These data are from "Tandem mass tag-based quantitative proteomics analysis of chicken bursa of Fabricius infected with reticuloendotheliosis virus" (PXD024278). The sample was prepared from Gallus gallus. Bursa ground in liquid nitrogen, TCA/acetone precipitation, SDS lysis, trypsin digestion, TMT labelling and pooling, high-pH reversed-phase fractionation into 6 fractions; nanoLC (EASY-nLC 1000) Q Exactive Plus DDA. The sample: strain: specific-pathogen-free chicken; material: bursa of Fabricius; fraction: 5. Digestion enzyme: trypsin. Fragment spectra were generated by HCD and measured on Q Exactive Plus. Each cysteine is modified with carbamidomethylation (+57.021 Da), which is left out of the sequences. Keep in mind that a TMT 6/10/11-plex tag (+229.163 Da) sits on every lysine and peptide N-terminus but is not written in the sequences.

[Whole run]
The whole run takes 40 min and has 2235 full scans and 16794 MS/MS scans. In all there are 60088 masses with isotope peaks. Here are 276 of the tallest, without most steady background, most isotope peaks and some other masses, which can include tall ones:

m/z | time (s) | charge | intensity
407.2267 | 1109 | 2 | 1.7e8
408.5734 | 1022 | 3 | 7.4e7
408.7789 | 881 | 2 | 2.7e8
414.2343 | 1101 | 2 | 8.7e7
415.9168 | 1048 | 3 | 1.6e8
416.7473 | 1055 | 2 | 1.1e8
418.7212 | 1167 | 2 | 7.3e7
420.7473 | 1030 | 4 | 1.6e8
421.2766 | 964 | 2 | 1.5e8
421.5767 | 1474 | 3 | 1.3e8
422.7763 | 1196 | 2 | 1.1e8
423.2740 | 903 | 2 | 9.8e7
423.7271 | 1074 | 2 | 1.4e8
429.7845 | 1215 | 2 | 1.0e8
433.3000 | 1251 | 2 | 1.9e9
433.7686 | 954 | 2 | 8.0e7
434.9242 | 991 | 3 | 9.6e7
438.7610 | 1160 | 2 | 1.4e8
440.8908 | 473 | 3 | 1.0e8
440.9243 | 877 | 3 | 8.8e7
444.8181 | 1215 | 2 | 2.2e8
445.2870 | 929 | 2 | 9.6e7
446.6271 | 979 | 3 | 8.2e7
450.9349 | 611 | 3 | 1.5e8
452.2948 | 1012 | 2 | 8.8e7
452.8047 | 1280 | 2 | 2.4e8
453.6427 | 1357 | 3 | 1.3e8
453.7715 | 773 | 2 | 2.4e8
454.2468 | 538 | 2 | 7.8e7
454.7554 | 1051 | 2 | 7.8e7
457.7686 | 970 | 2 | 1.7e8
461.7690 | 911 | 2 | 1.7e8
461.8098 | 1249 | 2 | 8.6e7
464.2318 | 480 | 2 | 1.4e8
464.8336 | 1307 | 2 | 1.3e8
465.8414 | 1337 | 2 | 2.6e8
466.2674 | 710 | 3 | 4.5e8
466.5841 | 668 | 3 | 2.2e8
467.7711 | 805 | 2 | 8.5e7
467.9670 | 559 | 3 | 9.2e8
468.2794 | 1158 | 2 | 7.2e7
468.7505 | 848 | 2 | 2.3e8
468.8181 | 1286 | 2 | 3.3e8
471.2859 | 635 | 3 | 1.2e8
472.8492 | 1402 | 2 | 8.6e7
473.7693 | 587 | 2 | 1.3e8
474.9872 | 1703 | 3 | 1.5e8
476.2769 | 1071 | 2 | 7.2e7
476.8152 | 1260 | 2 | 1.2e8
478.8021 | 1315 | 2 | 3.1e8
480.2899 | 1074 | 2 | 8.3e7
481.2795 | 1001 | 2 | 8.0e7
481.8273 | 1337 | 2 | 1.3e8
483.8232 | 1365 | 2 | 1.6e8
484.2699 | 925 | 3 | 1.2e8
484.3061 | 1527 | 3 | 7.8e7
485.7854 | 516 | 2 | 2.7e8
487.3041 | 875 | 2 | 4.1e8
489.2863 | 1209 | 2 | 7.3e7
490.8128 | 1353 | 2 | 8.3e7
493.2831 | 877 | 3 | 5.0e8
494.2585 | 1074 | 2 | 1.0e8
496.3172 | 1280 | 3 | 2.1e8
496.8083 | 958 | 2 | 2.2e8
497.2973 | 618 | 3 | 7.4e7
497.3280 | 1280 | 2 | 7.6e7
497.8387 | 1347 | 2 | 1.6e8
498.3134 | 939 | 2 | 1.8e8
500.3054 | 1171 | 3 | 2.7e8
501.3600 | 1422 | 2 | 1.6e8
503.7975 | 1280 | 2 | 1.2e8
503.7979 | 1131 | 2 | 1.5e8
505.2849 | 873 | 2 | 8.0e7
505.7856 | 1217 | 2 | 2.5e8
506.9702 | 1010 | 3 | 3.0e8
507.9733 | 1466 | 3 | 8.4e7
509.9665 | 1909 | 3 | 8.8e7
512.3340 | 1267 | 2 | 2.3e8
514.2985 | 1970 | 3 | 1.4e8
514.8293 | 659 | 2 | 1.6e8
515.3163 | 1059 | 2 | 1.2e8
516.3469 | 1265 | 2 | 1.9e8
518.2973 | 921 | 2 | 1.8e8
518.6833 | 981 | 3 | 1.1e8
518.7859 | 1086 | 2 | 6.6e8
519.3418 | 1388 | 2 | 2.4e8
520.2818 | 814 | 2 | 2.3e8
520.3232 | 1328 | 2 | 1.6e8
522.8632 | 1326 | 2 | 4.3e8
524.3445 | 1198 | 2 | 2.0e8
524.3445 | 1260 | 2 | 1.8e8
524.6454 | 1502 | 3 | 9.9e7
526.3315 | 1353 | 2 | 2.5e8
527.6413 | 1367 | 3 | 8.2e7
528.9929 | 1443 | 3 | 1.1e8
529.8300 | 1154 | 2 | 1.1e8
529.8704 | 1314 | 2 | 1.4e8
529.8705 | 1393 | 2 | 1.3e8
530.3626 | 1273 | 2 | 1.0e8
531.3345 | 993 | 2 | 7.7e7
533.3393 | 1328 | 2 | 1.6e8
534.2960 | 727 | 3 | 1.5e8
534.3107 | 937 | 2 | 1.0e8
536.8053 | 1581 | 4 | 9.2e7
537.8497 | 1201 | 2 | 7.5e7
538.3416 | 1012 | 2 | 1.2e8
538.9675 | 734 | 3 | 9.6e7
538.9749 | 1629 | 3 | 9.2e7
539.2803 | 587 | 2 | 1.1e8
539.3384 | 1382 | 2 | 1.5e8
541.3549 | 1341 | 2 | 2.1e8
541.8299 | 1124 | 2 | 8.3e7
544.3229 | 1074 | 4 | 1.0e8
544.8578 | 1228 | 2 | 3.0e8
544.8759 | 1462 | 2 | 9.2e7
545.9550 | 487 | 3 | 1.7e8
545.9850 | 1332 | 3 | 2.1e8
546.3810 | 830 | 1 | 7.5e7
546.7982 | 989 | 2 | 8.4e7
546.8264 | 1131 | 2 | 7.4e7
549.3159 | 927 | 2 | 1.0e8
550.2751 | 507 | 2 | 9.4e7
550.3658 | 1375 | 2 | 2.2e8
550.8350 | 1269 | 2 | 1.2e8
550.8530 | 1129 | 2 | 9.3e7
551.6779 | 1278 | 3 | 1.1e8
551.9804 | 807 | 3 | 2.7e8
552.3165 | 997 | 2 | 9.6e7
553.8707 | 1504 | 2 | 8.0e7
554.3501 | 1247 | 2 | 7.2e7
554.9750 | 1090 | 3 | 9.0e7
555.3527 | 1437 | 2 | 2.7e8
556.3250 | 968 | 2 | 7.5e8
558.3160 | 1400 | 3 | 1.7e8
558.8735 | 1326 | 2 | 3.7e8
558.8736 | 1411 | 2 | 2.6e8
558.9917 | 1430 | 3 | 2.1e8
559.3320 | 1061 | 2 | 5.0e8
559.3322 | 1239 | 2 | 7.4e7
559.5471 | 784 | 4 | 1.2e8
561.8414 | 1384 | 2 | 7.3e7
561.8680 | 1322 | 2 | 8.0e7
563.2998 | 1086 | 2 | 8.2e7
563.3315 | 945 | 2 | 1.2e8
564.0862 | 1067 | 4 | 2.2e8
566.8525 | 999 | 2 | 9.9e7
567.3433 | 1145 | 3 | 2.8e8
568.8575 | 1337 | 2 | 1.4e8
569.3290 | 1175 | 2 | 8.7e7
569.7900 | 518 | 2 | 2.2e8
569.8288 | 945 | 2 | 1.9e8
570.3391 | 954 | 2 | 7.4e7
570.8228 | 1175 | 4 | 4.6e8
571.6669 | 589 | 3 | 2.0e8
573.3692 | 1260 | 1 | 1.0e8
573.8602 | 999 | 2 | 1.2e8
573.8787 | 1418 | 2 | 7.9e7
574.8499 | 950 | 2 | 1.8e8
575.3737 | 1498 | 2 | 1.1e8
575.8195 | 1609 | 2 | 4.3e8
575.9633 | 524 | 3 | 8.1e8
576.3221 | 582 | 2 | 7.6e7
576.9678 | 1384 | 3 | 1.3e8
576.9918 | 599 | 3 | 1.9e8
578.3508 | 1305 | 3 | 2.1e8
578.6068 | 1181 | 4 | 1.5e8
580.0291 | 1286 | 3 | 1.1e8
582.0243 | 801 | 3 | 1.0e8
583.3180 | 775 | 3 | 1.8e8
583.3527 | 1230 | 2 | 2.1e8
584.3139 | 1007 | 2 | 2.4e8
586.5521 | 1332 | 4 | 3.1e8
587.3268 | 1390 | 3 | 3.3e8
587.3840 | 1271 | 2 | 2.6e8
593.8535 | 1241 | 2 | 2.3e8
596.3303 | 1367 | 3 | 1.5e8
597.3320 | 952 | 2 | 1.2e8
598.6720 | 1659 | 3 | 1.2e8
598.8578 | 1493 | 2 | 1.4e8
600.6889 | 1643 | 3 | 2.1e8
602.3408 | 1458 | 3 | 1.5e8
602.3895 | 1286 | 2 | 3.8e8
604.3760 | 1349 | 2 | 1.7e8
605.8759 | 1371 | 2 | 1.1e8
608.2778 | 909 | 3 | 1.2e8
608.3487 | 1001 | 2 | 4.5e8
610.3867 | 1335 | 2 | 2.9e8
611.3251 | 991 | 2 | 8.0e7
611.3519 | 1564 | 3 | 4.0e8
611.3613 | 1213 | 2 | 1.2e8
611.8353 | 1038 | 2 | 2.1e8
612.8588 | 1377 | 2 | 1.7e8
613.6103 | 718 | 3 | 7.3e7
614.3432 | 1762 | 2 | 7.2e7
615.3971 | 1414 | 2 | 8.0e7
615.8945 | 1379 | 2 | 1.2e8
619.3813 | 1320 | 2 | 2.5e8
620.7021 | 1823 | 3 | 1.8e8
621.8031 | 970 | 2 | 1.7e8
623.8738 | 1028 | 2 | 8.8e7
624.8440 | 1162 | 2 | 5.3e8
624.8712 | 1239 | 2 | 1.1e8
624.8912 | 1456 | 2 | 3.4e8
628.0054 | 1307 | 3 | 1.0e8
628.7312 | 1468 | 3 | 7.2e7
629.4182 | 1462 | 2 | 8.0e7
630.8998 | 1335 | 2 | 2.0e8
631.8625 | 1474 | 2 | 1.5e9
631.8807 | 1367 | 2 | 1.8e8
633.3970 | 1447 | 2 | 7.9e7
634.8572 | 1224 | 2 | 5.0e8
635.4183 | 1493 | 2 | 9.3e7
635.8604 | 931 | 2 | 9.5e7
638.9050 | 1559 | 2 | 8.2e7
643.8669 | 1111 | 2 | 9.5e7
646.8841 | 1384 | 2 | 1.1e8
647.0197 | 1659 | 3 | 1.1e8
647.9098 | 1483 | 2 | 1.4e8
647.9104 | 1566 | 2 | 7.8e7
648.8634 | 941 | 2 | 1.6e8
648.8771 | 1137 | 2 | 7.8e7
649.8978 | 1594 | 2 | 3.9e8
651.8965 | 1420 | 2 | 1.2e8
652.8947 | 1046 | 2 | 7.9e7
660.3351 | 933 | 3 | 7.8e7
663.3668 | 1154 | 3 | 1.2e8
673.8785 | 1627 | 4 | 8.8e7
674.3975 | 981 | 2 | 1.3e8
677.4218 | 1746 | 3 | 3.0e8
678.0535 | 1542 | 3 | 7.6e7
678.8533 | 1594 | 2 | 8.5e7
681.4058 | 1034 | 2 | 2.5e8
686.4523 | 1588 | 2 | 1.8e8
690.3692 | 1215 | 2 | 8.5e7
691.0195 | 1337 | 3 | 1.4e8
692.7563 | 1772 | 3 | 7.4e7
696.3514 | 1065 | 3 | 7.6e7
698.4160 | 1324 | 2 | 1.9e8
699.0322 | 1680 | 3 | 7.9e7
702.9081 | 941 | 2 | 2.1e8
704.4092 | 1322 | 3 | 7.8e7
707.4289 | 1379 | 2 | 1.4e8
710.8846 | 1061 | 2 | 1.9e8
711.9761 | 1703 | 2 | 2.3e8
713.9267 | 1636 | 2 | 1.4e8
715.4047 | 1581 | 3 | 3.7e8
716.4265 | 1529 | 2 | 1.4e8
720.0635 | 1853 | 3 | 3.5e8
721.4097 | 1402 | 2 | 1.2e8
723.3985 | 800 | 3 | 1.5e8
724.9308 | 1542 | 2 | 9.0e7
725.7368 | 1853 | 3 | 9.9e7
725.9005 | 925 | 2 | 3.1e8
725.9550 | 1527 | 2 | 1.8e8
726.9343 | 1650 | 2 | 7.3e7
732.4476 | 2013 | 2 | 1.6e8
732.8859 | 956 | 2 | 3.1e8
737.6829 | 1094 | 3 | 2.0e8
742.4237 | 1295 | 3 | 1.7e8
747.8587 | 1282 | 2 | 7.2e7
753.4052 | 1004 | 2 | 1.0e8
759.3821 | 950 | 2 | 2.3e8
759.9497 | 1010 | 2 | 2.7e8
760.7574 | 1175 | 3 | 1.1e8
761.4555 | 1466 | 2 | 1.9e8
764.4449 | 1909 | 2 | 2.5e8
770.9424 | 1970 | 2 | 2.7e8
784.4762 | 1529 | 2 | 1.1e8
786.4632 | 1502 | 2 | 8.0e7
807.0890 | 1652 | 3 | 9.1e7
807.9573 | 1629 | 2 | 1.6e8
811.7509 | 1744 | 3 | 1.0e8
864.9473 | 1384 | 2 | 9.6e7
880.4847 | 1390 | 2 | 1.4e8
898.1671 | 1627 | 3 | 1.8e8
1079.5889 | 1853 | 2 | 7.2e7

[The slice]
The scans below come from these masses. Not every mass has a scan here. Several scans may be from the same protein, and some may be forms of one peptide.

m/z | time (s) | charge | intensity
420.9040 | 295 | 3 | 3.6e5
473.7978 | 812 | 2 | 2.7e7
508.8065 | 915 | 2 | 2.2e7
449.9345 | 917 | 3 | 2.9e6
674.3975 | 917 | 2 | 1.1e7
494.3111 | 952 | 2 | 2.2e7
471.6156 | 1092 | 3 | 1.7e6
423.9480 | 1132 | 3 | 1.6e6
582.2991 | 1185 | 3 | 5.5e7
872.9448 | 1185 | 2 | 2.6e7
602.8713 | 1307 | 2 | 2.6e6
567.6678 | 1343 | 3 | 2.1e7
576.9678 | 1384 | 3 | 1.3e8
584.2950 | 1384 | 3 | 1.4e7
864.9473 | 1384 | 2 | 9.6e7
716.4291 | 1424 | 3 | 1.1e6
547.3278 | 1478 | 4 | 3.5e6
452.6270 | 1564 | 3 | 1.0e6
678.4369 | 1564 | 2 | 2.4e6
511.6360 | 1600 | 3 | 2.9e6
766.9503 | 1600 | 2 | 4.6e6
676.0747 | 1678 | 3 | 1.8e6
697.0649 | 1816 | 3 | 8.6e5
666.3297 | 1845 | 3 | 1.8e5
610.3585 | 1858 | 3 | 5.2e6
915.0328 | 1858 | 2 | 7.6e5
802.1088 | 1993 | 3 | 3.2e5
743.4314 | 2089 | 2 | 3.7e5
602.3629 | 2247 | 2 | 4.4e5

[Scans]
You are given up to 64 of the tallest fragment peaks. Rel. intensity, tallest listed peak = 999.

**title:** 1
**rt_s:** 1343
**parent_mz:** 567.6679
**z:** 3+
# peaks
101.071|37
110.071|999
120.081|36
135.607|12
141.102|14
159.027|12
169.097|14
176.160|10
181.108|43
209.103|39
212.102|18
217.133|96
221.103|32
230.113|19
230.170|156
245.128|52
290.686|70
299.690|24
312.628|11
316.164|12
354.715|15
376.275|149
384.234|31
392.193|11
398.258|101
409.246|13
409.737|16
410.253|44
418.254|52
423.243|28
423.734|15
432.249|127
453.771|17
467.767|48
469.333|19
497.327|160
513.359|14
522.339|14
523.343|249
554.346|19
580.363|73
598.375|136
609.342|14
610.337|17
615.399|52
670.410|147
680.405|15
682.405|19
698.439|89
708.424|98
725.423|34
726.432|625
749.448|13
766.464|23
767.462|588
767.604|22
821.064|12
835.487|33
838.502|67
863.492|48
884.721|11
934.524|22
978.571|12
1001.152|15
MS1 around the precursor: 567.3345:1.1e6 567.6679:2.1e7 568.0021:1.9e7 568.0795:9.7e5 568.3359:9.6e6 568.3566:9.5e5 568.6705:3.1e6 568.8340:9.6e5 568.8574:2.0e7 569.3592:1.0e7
Putative IDs:
1) PAVTQHAPFFK 0.99
From: Thioredoxin-dependent peroxide reductase, mitochondrial (PRDX3, A0A8V0XEE4)
Fragment annotation: Imm-Q 101.071, Imm-H 110.071, Imm-F 120.081, internal AP-28 141.102, internal AP 169.097, internal HA-28 181.108, internal HA 209.103, internal TQ-18 212.102, internal PF-28 217.133, internal TQ 230.113, whole tag 230.170, internal PF 245.128, internal APF 316.164, y1 376.275, y4^2+ 384.234, internal PFF 392.193, b2 398.258, b6-18^2+ 423.243, b6-17^2+ 423.734, b6^2+ 432.249, b7^2+ 467.767, a3 469.333, b3 497.327, y2 523.343, b4-18 580.363, b4 598.375, y3 670.410, a5 698.439, b5-18 708.424, b5 726.432, y4-18 749.448, y4 767.462, y5 838.502, b6 863.492, b7 934.524

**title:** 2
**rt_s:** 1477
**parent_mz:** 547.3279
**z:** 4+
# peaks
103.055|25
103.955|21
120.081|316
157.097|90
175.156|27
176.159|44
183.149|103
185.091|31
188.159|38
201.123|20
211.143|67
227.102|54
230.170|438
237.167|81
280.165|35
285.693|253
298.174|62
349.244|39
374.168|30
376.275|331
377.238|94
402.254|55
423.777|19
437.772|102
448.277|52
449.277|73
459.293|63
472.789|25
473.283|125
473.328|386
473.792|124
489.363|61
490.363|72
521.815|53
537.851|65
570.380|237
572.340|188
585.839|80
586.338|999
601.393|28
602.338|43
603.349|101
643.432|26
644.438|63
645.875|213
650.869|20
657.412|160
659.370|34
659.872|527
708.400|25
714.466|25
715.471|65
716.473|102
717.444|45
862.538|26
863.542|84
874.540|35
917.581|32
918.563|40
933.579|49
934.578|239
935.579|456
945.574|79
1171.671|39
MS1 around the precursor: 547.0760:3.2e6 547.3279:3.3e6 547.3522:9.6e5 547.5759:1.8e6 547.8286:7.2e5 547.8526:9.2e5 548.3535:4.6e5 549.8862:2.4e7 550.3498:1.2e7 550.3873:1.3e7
Putative IDs:
1) SKEAAPEFPLSPPK at M+1 0.99
From: Stathmin (STMN1, P31395)
Fragment annotation: Imm-F 120.081, internal SP-28 157.097, internal PL-28 183.149, internal SP 185.091, internal LS 201.123, internal PL 211.143, internal PE 227.102, whole tag 230.170, y2^2+ 237.167, internal PLS-18 280.165, y3^2+ 285.693, internal PLS 298.174, internal PEF 374.168, y1 376.275, y5-17^2+ 377.238, b3^2+ 402.254, b4^2+ 437.772, y2 473.328, b6^2+ 521.815, y3 570.380, b7^2+ 586.338, b8-18^2+ 650.869, y4 657.412, b8^2+ 659.872, b9^2+ 708.400, b4 874.540, a5 917.581, b5 945.574, b7 1171.671

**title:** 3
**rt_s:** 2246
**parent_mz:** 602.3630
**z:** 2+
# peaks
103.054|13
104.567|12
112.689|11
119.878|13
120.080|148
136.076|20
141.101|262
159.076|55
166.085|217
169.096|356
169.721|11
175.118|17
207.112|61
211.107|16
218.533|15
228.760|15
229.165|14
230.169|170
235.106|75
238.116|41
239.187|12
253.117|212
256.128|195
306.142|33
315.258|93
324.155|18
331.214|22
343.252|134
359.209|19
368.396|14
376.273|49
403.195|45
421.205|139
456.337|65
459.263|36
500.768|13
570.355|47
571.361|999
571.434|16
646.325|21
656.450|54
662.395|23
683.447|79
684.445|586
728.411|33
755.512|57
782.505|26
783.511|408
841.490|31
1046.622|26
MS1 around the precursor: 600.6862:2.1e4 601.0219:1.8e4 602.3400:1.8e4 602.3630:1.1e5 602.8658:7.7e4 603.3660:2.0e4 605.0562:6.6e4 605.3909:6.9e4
Putative IDs:
1) IIDIVPASF 0.99
From: Nuclear cap-binding protein subunit 1 (NCBP1, Q5ZJZ6)
Fragment annotation: Imm-F 120.080, internal PA-28 141.101, internal AS 159.076, y1 166.085, internal PA 169.096, whole tag 230.169, y2-18 235.106, internal PAS-18 238.116, y2 253.117, internal PAS 256.128, y3-18 306.142, a1 315.258, y3 324.155, b1 343.252, y4-18 403.195, y4 421.205, b2 456.337, b3 571.361, a4 656.450, b4 684.445, b5 783.511

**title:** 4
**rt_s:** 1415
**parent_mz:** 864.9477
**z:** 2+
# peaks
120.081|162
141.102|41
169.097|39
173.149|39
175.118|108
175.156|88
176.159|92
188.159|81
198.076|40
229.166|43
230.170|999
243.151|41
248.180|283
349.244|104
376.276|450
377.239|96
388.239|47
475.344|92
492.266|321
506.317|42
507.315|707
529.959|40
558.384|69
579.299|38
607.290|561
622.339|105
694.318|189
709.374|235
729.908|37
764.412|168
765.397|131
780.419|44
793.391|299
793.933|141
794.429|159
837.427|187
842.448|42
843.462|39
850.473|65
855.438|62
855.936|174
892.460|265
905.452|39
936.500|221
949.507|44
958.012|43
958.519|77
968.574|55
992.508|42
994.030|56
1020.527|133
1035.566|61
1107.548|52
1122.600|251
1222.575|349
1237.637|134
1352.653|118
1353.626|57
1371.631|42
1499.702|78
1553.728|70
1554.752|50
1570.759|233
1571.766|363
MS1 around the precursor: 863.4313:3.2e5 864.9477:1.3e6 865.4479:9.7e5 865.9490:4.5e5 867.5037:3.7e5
Putative IDs:
1) FDDSVVQSDMK 0.99
From: Heat shock cognate 71 kDa protein (HSPA8, O73885)
Fragment annotation: Imm-F 120.081, whole tag 230.170, a1 349.244, y1 376.276, b1 377.239, b2 492.266, y2 507.315, a3 579.299, b3 607.290, y3 622.339, b4 694.318, y4 709.374, a5 765.397, b5 793.391, y5 837.427, prec-18^2+ 855.936, b6 892.460, y6 936.500, b7 1020.527, y7 1035.566, b8 1107.548, y8 1122.600, b9 1222.575, y9 1237.637, y10 1352.653, b10 1353.626

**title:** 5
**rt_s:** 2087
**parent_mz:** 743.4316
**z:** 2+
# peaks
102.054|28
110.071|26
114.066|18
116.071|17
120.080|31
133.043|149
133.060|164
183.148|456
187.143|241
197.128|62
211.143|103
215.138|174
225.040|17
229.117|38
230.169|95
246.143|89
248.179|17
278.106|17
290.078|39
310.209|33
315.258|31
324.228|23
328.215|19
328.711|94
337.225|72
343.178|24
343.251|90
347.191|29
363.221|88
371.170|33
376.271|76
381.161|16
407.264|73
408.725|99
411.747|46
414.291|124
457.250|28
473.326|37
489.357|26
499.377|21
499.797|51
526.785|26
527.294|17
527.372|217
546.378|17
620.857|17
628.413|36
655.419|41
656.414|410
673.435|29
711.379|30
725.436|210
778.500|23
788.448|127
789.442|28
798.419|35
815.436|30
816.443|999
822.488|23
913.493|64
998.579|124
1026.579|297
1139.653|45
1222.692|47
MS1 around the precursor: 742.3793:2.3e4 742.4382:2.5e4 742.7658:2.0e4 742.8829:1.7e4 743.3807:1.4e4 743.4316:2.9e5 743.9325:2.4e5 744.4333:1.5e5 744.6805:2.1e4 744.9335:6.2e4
Putative IDs:
1) IALECPIITLN 0.99
From: Structural maintenance of chromosomes flexible hinge domain-containing protein 1 (SMCHD1, A0A8V0X257)
Fragment annotation: Imm-E 102.054, Imm-C(cam) 133.043, y1 133.060, internal PI-28 183.148, internal IT-28 187.143, internal IT-18 197.128, internal PI 211.143, internal IT 215.138, y2-17 229.117, whole tag 230.169, y2 246.143, internal EC 290.078, a1 315.258, internal PII 324.228, b1 343.251, y3 347.191, internal CPI 371.170, b2 414.291, a3 499.377, b3 527.372, b4 656.414, a5 788.448, b5 816.443, b6 913.493, a7 998.579, b7 1026.579, b8 1139.653, b9-18 1222.692

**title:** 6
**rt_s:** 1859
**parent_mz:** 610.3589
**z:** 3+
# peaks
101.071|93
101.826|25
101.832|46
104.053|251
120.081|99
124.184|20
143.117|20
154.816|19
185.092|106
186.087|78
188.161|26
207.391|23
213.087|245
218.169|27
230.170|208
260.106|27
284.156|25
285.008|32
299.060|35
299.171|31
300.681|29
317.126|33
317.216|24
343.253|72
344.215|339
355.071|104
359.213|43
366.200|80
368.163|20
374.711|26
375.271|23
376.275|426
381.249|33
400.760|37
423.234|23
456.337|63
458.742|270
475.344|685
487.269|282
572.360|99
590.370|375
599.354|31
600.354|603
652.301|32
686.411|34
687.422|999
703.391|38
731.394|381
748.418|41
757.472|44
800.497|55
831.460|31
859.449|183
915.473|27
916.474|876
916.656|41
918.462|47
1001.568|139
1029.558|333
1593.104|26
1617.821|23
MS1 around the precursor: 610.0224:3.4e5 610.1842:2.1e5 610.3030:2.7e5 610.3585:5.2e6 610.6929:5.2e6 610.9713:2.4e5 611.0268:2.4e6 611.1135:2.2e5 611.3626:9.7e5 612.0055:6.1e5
Putative IDs:
1) EQLMQGLLPDVK 0.99
From: Structural maintenance of chromosomes flexible hinge domain-containing protein 1 (SMCHD1, A0A8V0X257)
Fragment annotation: Imm-Q 101.071, Imm-M 104.053, internal PD-28 185.092, internal QG 186.087, internal PD 213.087, whole tag 230.170, internal MQ 260.106, internal QGL 299.171, internal MQG 317.126, y4^2+ 344.215, b1 359.213, y1 376.275, internal GLLP 381.249, y5^2+ 400.760, y2 475.344, b2 487.269, a3 572.360, y3 590.370, b3 600.354, y4 687.422, b4 731.394, a5 831.460, b5 859.449, b6 916.474, a7 1001.568, b7 1029.558

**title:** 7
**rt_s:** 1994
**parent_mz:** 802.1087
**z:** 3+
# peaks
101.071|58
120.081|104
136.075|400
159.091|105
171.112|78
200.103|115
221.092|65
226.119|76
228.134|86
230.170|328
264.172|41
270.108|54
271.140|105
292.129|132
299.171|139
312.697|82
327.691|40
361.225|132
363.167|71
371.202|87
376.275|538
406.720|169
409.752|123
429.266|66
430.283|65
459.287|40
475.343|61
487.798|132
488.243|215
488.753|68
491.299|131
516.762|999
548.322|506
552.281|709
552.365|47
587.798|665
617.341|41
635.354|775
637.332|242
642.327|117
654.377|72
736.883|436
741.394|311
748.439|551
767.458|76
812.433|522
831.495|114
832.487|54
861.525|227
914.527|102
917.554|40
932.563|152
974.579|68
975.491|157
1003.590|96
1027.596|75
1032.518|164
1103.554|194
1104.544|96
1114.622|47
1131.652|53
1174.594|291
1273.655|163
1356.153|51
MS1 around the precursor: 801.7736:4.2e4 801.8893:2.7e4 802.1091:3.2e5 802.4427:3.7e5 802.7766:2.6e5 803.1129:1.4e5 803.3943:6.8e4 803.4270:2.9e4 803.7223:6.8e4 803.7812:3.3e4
Putative IDs:
1) PDEAVAYGAAVQAAILSGDK 0.99
From: Heat shock cognate 71 kDa protein (HSPA8, O73885)
Fragment annotation: Imm-Q 101.071, Imm-Y 136.075, internal AV 171.112, internal QA 200.103, internal YG 221.092, internal VQ 228.134, whole tag 230.170, internal QAA 271.140, internal AYG 292.129, internal AVQ 299.171, internal AYGA 363.167, y1 376.275, y2 491.299, y3 548.322, y4-18 617.341, y4 635.354, b4 642.327, b5 741.394, y5 748.439, b6 812.433, y6 861.525, y7 932.563, b7 975.491, y8 1003.590, b8 1032.518, b9 1103.554, y9-17 1114.622, y9 1131.652, b10 1174.594, b11 1273.655

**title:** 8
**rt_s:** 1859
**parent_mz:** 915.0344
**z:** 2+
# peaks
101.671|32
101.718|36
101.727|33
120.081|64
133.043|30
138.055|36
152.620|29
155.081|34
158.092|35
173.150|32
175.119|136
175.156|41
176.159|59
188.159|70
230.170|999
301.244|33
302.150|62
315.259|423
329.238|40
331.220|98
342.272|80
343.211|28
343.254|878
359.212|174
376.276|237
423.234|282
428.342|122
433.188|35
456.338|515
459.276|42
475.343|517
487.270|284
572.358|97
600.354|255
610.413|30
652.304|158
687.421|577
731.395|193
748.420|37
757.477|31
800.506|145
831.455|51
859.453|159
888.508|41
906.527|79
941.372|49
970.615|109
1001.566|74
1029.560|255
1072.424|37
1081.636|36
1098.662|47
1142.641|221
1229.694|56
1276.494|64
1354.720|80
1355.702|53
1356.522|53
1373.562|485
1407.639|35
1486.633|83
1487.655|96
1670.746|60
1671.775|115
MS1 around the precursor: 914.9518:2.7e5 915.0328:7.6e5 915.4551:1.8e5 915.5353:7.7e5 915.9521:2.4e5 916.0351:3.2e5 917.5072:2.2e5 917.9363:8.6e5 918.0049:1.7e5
The same neutral mass as scan 6, in a different charge state and at about the same time. The peaks in common include that scan's b2, b3, b4, b5, b7, y1, y2 and y4.
Putative IDs:
1) EQLMQGLLPDVK 0.99
From: Structural maintenance of chromosomes flexible hinge domain-containing protein 1 (SMCHD1, A0A8V0X257)
Fragment annotation: whole tag 230.170, a1 331.220, b1 359.212, y1 376.276, a2 459.276, y2 475.343, b2 487.270, a3 572.358, b3 600.354, y4 687.421, b4 731.395, y5 800.506, a5 831.455, b5 859.453, y7 970.615, a7 1001.566, b7 1029.560, y8-17 1081.636, y8 1098.662, b8 1142.641, b10 1354.720

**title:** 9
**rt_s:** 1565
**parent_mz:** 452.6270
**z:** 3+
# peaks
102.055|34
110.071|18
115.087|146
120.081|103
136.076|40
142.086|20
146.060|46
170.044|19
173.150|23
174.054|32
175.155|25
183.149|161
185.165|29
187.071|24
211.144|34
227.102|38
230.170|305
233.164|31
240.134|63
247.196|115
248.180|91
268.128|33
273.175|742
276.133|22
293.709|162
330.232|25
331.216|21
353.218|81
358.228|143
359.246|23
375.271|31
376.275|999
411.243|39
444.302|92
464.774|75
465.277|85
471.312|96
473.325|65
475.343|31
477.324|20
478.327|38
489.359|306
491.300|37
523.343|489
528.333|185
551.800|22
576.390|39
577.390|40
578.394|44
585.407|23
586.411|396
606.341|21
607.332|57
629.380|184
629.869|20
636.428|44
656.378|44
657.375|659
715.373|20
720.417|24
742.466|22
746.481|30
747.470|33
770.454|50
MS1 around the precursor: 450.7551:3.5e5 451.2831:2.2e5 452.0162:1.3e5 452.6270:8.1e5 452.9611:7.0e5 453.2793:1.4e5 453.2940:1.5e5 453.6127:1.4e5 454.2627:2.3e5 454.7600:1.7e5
Putative IDs:
1) QLGEIPIK 0.95
From: CD109 antigen (CD109, A0A8V0X5U5)
Fragment annotation: Imm-E 102.055, internal IP-28 183.149, internal GE 187.071, internal IP 211.144, whole tag 230.170, y3^2+ 293.709, a1 330.232, b1 358.228, y1-17 359.246, y1 376.275, b2 471.312, y2 489.359, b3 528.333, y3 586.411, a4 629.380, b4 657.375, a5 742.466, b5 770.454

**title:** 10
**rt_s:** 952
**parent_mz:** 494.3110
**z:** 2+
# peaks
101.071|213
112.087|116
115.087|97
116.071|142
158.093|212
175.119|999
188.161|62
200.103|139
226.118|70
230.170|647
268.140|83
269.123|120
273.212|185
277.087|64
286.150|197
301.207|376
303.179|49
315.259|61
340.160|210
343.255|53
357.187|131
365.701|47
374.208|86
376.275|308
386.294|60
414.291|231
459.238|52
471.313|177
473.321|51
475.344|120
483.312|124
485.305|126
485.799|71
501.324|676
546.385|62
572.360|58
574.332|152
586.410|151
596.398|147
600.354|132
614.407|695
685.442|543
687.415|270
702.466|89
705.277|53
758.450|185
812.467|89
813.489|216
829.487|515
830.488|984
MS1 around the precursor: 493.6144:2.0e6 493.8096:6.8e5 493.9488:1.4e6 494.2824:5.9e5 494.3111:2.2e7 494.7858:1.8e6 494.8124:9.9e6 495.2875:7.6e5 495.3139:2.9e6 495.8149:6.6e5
Putative IDs:
1) ALSIAQR 0.60
2) ALSLAQR 0.40
The sequence fits with Ile and with Leu.
From: Non-SMC condensin I complex subunit G (NCAPG, A0A1D5PE93)
Fragment annotation, assuming the first: Imm-Q 101.071, Imm-R-17 112.087, y1-17 158.093, y1 175.119, internal AQ 200.103, whole tag 230.170, a1 273.212, y2-17 286.150, b1 301.207, y2 303.179, y3-17 357.187, a2 386.294, b2 414.291, b3-18 483.312, prec-18^2+ 485.305, prec-17^2+ 485.799, b3 501.324, y5 574.332, a4 586.410, b4-18 596.398, b4 614.407, b5 685.442, y6 687.415

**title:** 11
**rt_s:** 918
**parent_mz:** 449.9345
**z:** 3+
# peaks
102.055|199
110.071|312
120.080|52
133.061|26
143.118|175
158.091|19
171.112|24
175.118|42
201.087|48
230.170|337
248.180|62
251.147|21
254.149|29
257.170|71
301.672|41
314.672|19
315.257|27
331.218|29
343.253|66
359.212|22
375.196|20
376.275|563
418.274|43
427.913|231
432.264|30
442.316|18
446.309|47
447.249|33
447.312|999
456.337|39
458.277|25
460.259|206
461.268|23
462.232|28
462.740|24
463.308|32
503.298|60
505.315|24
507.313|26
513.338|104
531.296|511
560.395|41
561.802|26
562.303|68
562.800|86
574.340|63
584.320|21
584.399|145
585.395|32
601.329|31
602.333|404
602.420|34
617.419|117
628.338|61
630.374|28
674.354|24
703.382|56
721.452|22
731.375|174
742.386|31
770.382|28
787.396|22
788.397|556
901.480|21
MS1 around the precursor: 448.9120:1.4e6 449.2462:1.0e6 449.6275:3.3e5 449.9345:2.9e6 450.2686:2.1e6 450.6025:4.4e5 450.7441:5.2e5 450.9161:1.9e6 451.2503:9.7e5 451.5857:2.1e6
Putative IDs:
1) TEAAEGIAK 0.99
From: Non-SMC condensin I complex subunit G (NCAPG, A0A1D5PE93)
Fragment annotation: Imm-E 102.055, internal GI-28 143.118, internal GI 171.112, internal EA 201.087, whole tag 230.170, b1 331.218, y1 376.275, a2 432.264, y2 447.312, b2 460.259, a3 503.298, b3 531.296, y3 560.395, a4 574.340, b4-18 584.320, b4 602.333, y4 617.419, a5 703.382, b5 731.375, b6-18 770.382, b6 788.397, b7 901.480

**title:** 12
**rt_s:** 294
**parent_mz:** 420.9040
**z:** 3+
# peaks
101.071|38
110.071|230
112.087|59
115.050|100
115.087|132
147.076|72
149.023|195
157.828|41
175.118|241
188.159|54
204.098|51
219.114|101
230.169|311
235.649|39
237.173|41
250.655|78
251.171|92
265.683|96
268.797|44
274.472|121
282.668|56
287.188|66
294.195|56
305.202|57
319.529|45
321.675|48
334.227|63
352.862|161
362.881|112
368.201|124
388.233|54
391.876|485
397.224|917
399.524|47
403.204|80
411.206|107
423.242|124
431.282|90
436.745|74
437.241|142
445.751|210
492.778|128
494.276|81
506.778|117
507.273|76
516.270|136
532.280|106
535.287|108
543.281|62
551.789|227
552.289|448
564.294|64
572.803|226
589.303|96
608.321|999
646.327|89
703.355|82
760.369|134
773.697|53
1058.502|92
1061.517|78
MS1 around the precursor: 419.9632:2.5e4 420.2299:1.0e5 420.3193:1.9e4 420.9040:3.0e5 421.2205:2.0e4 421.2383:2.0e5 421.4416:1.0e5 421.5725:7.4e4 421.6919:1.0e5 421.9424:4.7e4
Putative IDs: unknown

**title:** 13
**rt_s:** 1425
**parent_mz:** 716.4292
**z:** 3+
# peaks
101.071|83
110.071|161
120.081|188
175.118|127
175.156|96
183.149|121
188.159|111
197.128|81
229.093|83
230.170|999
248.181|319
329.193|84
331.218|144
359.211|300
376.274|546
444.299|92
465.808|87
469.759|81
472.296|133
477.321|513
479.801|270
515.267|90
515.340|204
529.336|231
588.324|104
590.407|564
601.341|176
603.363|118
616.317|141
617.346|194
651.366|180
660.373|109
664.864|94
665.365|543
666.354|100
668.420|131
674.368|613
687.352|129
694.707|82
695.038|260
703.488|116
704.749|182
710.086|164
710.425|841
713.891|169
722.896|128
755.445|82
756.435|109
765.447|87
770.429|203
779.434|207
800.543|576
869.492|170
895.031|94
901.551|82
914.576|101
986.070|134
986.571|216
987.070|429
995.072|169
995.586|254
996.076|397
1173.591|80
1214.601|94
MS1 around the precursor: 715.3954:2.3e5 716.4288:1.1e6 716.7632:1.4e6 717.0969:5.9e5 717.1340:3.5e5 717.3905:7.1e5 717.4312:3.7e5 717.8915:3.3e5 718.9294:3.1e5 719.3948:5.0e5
Putative IDs: no reliable match

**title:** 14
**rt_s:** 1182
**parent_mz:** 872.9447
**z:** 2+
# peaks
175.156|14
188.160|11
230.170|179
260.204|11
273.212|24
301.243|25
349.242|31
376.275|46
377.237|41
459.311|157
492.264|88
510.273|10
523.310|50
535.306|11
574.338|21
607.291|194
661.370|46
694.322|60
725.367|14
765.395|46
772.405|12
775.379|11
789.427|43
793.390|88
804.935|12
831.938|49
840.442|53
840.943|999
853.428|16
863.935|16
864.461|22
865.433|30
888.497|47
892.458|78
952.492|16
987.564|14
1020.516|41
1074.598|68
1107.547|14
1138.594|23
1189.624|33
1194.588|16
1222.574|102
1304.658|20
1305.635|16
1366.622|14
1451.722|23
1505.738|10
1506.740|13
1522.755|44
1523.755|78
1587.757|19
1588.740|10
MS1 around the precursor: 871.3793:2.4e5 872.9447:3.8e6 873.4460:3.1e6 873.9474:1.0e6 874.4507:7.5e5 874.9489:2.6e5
Relative to scan 4, this peptide measures about 15.99 Da heavier. Shared peaks include scan 4's b3, b4, b5, b6, b7, b8, b9 and y1. Moved by the same mass: that scan's y2 to 523.310, y4 to 725.367, y5 to 853.428, y6 to 952.492, y8 to 1138.594.
Putative IDs:
1) FDDSVVQSDM(ox)K 0.99
From: Heat shock cognate 71 kDa protein (HSPA8, O73885)
Fragment annotation: whole tag 230.170, a1 349.242, y1 376.275, b1 377.237, y2-64 459.311, b2 492.264, y2 523.310, y3-64 574.338, b3 607.291, y4-64 661.370, b4 694.322, y4 725.367, a5 765.395, b5-18 775.379, y5-64 789.427, b5 793.390, prec-64^2+ 840.943, y5 853.428, prec-18^2+ 863.935, a6 864.461, y6-64 888.497, b6 892.458, y6 952.492, y7-64 987.564, b7 1020.516, y8-64 1074.598, b8 1107.547, y8 1138.594, y9-64 1189.624, a9 1194.588, b9 1222.574

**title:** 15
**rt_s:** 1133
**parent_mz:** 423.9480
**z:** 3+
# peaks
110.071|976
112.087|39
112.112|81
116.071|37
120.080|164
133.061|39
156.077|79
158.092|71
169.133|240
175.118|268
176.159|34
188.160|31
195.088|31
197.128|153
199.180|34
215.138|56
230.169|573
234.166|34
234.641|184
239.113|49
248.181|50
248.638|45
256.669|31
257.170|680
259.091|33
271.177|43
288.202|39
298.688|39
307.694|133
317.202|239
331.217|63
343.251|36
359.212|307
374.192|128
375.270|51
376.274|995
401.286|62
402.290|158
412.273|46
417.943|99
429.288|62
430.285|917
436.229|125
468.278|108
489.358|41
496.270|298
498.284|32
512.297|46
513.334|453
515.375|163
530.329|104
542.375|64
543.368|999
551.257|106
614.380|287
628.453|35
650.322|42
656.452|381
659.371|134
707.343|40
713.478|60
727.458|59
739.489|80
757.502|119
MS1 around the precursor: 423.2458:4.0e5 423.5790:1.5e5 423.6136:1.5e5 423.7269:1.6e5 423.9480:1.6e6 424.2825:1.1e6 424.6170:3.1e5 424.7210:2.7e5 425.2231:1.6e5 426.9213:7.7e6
Putative IDs:
1) SLILTHK 0.99
From: Molecule interacting with CasL protein 1 (MICAL1, Q5F3F3)
Fragment annotation: Imm-H 110.071, internal LT-18 197.128, internal LT 215.138, whole tag 230.169, internal TH 239.113, y2^2+ 257.170, y3-18^2+ 298.688, y3^2+ 307.694, b1 317.202, y1 376.274, a2 402.290, b2-18 412.273, prec-18^3+ 417.943, b2 430.285, y2 513.334, a3 515.375, b3 543.368, y3 614.380, a4 628.453, b4 656.452, y4 727.458, b5-18 739.489, b5 757.502

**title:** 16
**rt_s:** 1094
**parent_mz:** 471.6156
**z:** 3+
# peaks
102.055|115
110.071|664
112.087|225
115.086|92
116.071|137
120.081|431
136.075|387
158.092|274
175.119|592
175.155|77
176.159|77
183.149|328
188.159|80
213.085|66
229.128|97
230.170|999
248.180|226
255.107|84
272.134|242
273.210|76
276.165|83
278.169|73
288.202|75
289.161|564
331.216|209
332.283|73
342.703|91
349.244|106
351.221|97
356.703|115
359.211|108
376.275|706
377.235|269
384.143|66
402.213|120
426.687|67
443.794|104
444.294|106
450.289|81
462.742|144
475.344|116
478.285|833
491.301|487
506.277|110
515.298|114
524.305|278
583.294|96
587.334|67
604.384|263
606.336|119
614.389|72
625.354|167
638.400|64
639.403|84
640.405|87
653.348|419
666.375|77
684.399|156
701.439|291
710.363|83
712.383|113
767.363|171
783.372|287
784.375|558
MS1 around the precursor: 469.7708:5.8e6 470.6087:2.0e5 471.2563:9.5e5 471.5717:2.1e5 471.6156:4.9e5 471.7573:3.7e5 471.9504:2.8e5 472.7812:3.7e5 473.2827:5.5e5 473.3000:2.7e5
Putative IDs:
1) TFPHPIDK 0.99
From: SOS Ras/Rho guanine nucleotide exchange factor 2 (SOS2, F1N8Q9)
Fragment annotation: Imm-H 110.071, Imm-F 120.081, whole tag 230.170, b1 331.216, y4^2+ 351.221, b4^2+ 356.703, y1 376.275, a2 450.289, b2 478.285, y2 491.301, y3 604.384, y4 701.439

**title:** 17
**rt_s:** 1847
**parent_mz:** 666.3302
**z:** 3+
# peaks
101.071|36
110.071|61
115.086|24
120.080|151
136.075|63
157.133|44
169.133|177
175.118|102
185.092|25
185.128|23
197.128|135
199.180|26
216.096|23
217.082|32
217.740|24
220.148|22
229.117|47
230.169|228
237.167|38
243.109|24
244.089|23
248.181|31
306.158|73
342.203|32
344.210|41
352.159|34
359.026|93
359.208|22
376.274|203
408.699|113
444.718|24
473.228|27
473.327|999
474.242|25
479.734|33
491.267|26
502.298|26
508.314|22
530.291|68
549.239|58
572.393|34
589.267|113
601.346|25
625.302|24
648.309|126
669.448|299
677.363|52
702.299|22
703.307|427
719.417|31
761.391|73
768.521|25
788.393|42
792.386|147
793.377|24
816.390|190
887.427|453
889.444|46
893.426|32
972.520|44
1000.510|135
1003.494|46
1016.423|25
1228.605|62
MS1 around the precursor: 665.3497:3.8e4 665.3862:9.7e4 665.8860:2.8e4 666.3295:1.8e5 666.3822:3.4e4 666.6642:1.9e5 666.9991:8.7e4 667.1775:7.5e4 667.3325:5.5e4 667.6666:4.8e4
Putative IDs:
1) NWFDTTNQLVNEMR 0.99
From: Structural maintenance of chromosomes flexible hinge domain-containing protein 1 (SMCHD1, A0A8V0X257)
Fragment annotation: Imm-Q 101.071, Imm-F 120.080, y1 175.118, whole tag 230.169, y2 306.158, b1 344.210, a2 502.298, b2 530.291, y4 549.239, y5 648.309, b3 677.363, y6 761.391, b4 792.386, y7 889.444, b5 893.426, y8 1003.494
Probably mixed in: EDDNIAIIDVPVPK, 3+, precursor 666.05. Ions: y1 376.274, y2 473.327, y3 572.393, b3 589.267, y4 669.448, b4 703.307, b5 816.390, b6 887.427, b7 1000.510

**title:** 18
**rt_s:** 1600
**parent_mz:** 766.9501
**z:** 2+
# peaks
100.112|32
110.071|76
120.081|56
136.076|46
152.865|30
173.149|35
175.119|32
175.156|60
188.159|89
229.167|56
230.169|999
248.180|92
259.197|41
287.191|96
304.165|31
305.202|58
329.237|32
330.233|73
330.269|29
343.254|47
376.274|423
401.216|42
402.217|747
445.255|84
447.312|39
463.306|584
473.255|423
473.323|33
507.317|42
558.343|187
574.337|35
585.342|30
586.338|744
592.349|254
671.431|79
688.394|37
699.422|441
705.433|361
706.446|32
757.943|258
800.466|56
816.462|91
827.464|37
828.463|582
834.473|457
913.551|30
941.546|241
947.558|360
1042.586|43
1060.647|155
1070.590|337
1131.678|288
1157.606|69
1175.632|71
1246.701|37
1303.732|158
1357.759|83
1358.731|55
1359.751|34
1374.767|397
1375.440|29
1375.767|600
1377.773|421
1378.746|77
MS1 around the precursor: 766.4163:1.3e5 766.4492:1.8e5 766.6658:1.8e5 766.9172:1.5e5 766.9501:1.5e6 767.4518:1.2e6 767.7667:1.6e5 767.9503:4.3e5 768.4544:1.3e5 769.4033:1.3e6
Putative IDs:
1) GDALIELESK 0.99
From: G-rich RNA sequence binding factor 1 (GRSF1, A0A8V0XM09)
Fragment annotation: whole tag 230.169, a1 259.197, b1 287.191, y1 376.274, b2 402.217, a3 445.255, y2 463.306, b3 473.255, a4 558.343, y3-18 574.337, b4 586.338, y3 592.349, a5 671.431, b5 699.422, y4 705.433, prec-18^2+ 757.943, a6 800.466, y5-18 816.462, b6 828.463, y5 834.473, a7 913.551, b7 941.546, y6 947.558, y7 1060.647, b8 1070.590, y8 1131.678, y9 1246.701

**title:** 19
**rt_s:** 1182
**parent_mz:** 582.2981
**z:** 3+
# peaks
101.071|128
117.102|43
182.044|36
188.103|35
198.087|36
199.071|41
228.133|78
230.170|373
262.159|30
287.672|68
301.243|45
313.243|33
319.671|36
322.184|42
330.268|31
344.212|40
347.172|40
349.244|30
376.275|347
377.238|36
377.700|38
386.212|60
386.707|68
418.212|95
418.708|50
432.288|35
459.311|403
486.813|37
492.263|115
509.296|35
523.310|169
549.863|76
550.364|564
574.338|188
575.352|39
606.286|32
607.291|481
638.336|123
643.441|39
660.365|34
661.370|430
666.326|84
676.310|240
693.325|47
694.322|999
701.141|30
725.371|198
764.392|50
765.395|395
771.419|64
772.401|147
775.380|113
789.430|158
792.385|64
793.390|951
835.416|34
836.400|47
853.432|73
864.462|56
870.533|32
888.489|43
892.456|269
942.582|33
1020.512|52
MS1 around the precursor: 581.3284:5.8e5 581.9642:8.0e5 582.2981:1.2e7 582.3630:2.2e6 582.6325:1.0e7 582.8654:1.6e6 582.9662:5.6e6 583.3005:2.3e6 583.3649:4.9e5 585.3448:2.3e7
Same neutral mass as scan 14, at another charge and at about the same time. The peaks in common include scan 14's b4, b5, b6, b7, y1, y2, y4 and y5.
Putative IDs:
1) FDDSVVQSDM(ox)K 0.99
From: Heat shock cognate 71 kDa protein (HSPA8, O73885)
Fragment annotation: Imm-Q 101.071, internal VQ 228.133, whole tag 230.170, y2^2+ 262.159, y3-64^2+ 287.672, y3^2+ 319.671, a1 349.244, y1 376.275, b1 377.238, y5-18^2+ 418.212, y5-17^2+ 418.708, y2-64 459.311, b2 492.263, y2 523.310, y3-64 574.338, b3 607.291, y3 638.336, y4-64 661.370, a4 666.326, b4-18 676.310, b4 694.322, y4 725.371, a5 765.395, b5-18 775.380, y5-64 789.430, b5 793.390, y5-18 835.416, y5-17 836.400, y5 853.432, a6 864.462, b6 892.456, b7 1020.512

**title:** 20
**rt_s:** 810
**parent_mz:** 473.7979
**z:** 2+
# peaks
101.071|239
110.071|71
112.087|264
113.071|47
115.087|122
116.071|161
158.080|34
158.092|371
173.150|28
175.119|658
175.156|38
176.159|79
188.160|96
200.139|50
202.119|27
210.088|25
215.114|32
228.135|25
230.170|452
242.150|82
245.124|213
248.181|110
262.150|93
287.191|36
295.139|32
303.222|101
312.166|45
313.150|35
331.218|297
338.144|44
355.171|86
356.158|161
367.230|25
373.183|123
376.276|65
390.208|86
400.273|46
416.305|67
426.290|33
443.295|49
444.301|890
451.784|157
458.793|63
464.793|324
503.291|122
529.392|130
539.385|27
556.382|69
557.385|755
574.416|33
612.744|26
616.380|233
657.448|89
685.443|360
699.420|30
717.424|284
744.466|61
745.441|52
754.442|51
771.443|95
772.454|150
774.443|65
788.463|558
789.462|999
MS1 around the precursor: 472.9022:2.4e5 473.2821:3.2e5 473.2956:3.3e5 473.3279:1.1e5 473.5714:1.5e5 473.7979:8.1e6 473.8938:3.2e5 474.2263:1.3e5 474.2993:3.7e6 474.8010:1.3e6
Putative IDs: unidentified

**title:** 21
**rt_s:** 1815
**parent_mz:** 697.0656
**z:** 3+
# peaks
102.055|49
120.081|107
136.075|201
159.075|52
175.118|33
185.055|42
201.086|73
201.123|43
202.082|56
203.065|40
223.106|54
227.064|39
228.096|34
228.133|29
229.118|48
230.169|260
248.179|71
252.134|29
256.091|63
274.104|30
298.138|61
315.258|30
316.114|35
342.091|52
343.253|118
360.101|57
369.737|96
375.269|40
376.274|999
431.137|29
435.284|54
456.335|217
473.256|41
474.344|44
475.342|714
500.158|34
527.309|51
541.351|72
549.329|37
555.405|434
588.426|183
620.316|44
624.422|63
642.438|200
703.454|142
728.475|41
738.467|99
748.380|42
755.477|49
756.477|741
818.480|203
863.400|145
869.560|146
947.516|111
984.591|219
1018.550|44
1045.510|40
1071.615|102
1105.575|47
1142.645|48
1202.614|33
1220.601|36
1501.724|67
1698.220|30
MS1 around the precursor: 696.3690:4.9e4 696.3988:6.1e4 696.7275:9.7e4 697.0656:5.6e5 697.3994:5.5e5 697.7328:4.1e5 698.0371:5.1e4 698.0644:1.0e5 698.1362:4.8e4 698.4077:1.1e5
Putative IDs:
1) ILVSNIDSAEDDLVK 0.99
From: Nesprin-2 (SYNE2, A0A8V0YVI8)
Fragment annotation: Imm-E 102.055, internal SA 159.075, internal DS-18 185.055, internal AE 201.086, internal ID-28 201.123, internal SN 202.082, internal DS 203.065, internal NI 228.133, internal ID 229.118, whole tag 230.169, internal DSA-18 256.091, internal DSA 274.104, a1 315.258, internal AED 316.114, internal EDD-18 342.091, b1 343.253, internal EDD 360.101, y1 376.274, internal AEDD 431.137, b2 456.335, y2 475.342, b3 555.405, y3 588.426, b4-18 624.422, b4 642.438, y4 703.454, b5-18 738.467, b5 756.477, y5 818.480, b6 869.560, y6 947.516, b7 984.591, y7 1018.550, b8 1071.615, y8 1105.575, b9 1142.645, y9-18 1202.614, y9 1220.601, b12 1501.724

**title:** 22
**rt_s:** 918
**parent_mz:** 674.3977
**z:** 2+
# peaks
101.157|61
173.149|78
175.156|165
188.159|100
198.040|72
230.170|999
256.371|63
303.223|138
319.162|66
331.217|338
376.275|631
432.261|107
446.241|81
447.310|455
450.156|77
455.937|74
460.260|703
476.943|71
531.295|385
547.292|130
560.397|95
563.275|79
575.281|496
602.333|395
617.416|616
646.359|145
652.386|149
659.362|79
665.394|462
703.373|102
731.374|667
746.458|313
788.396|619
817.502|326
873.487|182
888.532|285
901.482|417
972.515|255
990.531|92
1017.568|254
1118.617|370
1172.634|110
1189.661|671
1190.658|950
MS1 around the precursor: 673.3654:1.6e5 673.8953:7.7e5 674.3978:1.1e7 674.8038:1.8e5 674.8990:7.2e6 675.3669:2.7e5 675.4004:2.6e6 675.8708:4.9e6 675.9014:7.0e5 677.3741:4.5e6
Same neutral mass as scan 11, in a different charge state and at about the same time. Shared peaks include that scan's b4, b5, b6, b7, y1, y2, y3 and y4.
Putative IDs:
1) TEAAEGIAK 0.99
From: Non-SMC condensin I complex subunit G (NCAPG, A0A1D5PE93)
Fragment annotation: whole tag 230.170, a1 303.223, b1 331.217, y1 376.275, a2 432.261, y2 447.310, b2 460.260, b3 531.295, y3 560.397, b4 602.333, y4 617.416, prec-18^2+ 665.394, b5 731.374, y5 746.458, b6 788.396, y6 817.502, a7 873.487, y7 888.532, b7 901.482, b8 972.515, y8 1017.568

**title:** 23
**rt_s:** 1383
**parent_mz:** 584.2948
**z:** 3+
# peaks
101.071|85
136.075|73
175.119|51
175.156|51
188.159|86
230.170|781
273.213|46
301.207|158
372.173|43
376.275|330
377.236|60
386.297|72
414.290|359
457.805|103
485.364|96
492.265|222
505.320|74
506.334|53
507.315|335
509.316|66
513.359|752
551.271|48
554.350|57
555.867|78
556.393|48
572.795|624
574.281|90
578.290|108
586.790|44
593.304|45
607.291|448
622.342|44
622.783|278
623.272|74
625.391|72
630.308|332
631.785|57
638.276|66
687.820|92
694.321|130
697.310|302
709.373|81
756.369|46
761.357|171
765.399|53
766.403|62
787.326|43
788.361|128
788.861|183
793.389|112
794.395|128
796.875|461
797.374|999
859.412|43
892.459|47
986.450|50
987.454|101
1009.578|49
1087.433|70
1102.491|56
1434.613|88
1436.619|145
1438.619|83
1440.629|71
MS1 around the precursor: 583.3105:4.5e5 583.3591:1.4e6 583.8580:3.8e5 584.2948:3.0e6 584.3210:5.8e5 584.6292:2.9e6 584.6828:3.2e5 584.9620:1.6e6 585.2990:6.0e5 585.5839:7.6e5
Putative IDs: unassigned

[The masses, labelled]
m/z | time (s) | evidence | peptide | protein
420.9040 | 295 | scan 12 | no label | -
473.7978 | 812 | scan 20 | no label | -
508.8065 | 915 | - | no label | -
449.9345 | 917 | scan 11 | TEAAEGIAK | NCAPG
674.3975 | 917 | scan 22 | TEAAEGIAK | NCAPG
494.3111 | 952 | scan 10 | ALSIAQR (I or L uncertain) | NCAPG
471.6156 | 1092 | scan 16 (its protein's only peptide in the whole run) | TFPHPIDK | SOS2 (rests on one peptide)
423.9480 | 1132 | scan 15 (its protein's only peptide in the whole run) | SLILTHK | MICAL1 (rests on one peptide)
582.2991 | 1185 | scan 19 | FDDSVVQSDM(ox)K | HSPA8
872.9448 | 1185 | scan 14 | FDDSVVQSDM(ox)K | HSPA8
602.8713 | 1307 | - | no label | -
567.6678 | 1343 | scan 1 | PAVTQHAPFFK | PRDX3
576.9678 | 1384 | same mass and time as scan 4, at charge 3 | FDDSVVQSDMK | HSPA8
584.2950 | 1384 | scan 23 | no label | -
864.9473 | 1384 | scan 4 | FDDSVVQSDMK | HSPA8
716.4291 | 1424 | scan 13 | no label | -
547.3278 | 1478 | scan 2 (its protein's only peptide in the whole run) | SKEAAPEFPLSPPK at M+1 | STMN1 (rests on one peptide)
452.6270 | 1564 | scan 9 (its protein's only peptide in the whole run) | QLGEIPIK | CD109 (rests on one peptide)
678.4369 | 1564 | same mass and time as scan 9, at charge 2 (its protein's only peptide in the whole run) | QLGEIPIK | CD109 (rests on one peptide)
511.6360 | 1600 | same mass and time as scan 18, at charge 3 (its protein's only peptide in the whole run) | GDALIELESK | GRSF1 (rests on one peptide)
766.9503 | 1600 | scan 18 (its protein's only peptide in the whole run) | GDALIELESK | GRSF1 (rests on one peptide)
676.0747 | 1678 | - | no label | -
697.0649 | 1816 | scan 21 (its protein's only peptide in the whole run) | ILVSNIDSAEDDLVK | SYNE2 (rests on one peptide)
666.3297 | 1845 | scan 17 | NWFDTTNQLVNEMR | SMCHD1
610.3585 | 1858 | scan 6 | EQLMQGLLPDVK | SMCHD1
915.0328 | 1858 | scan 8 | EQLMQGLLPDVK | SMCHD1
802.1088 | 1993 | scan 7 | PDEAVAYGAAVQAAILSGDK | HSPA8
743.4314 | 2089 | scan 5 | IALECPIITLN | SMCHD1
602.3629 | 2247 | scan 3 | IIDIVPASF | NCBP1

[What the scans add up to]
- Scans 4, 7, 14 and 19: 2 peptides of Heat shock cognate 71 kDa protein (HSPA8, O73885). These scans cover residues 78-88 and 365-384 of its 646 residues.
- Scans 5, 6, 8 and 17: 3 peptides of Structural maintenance of chromosomes flexible hinge domain-containing protein 1 (SMCHD1, A0A8V0X257). These scans cover residues 1101-1112, 1349-1359 and 1639-1652 of its 2031 residues.
- Scans 10, 11 and 22: 2 peptides of Non-SMC condensin I complex subunit G (NCAPG, A0A1D5PE93). These scans cover residues 242-248 and 715-723 of its 1038 residues.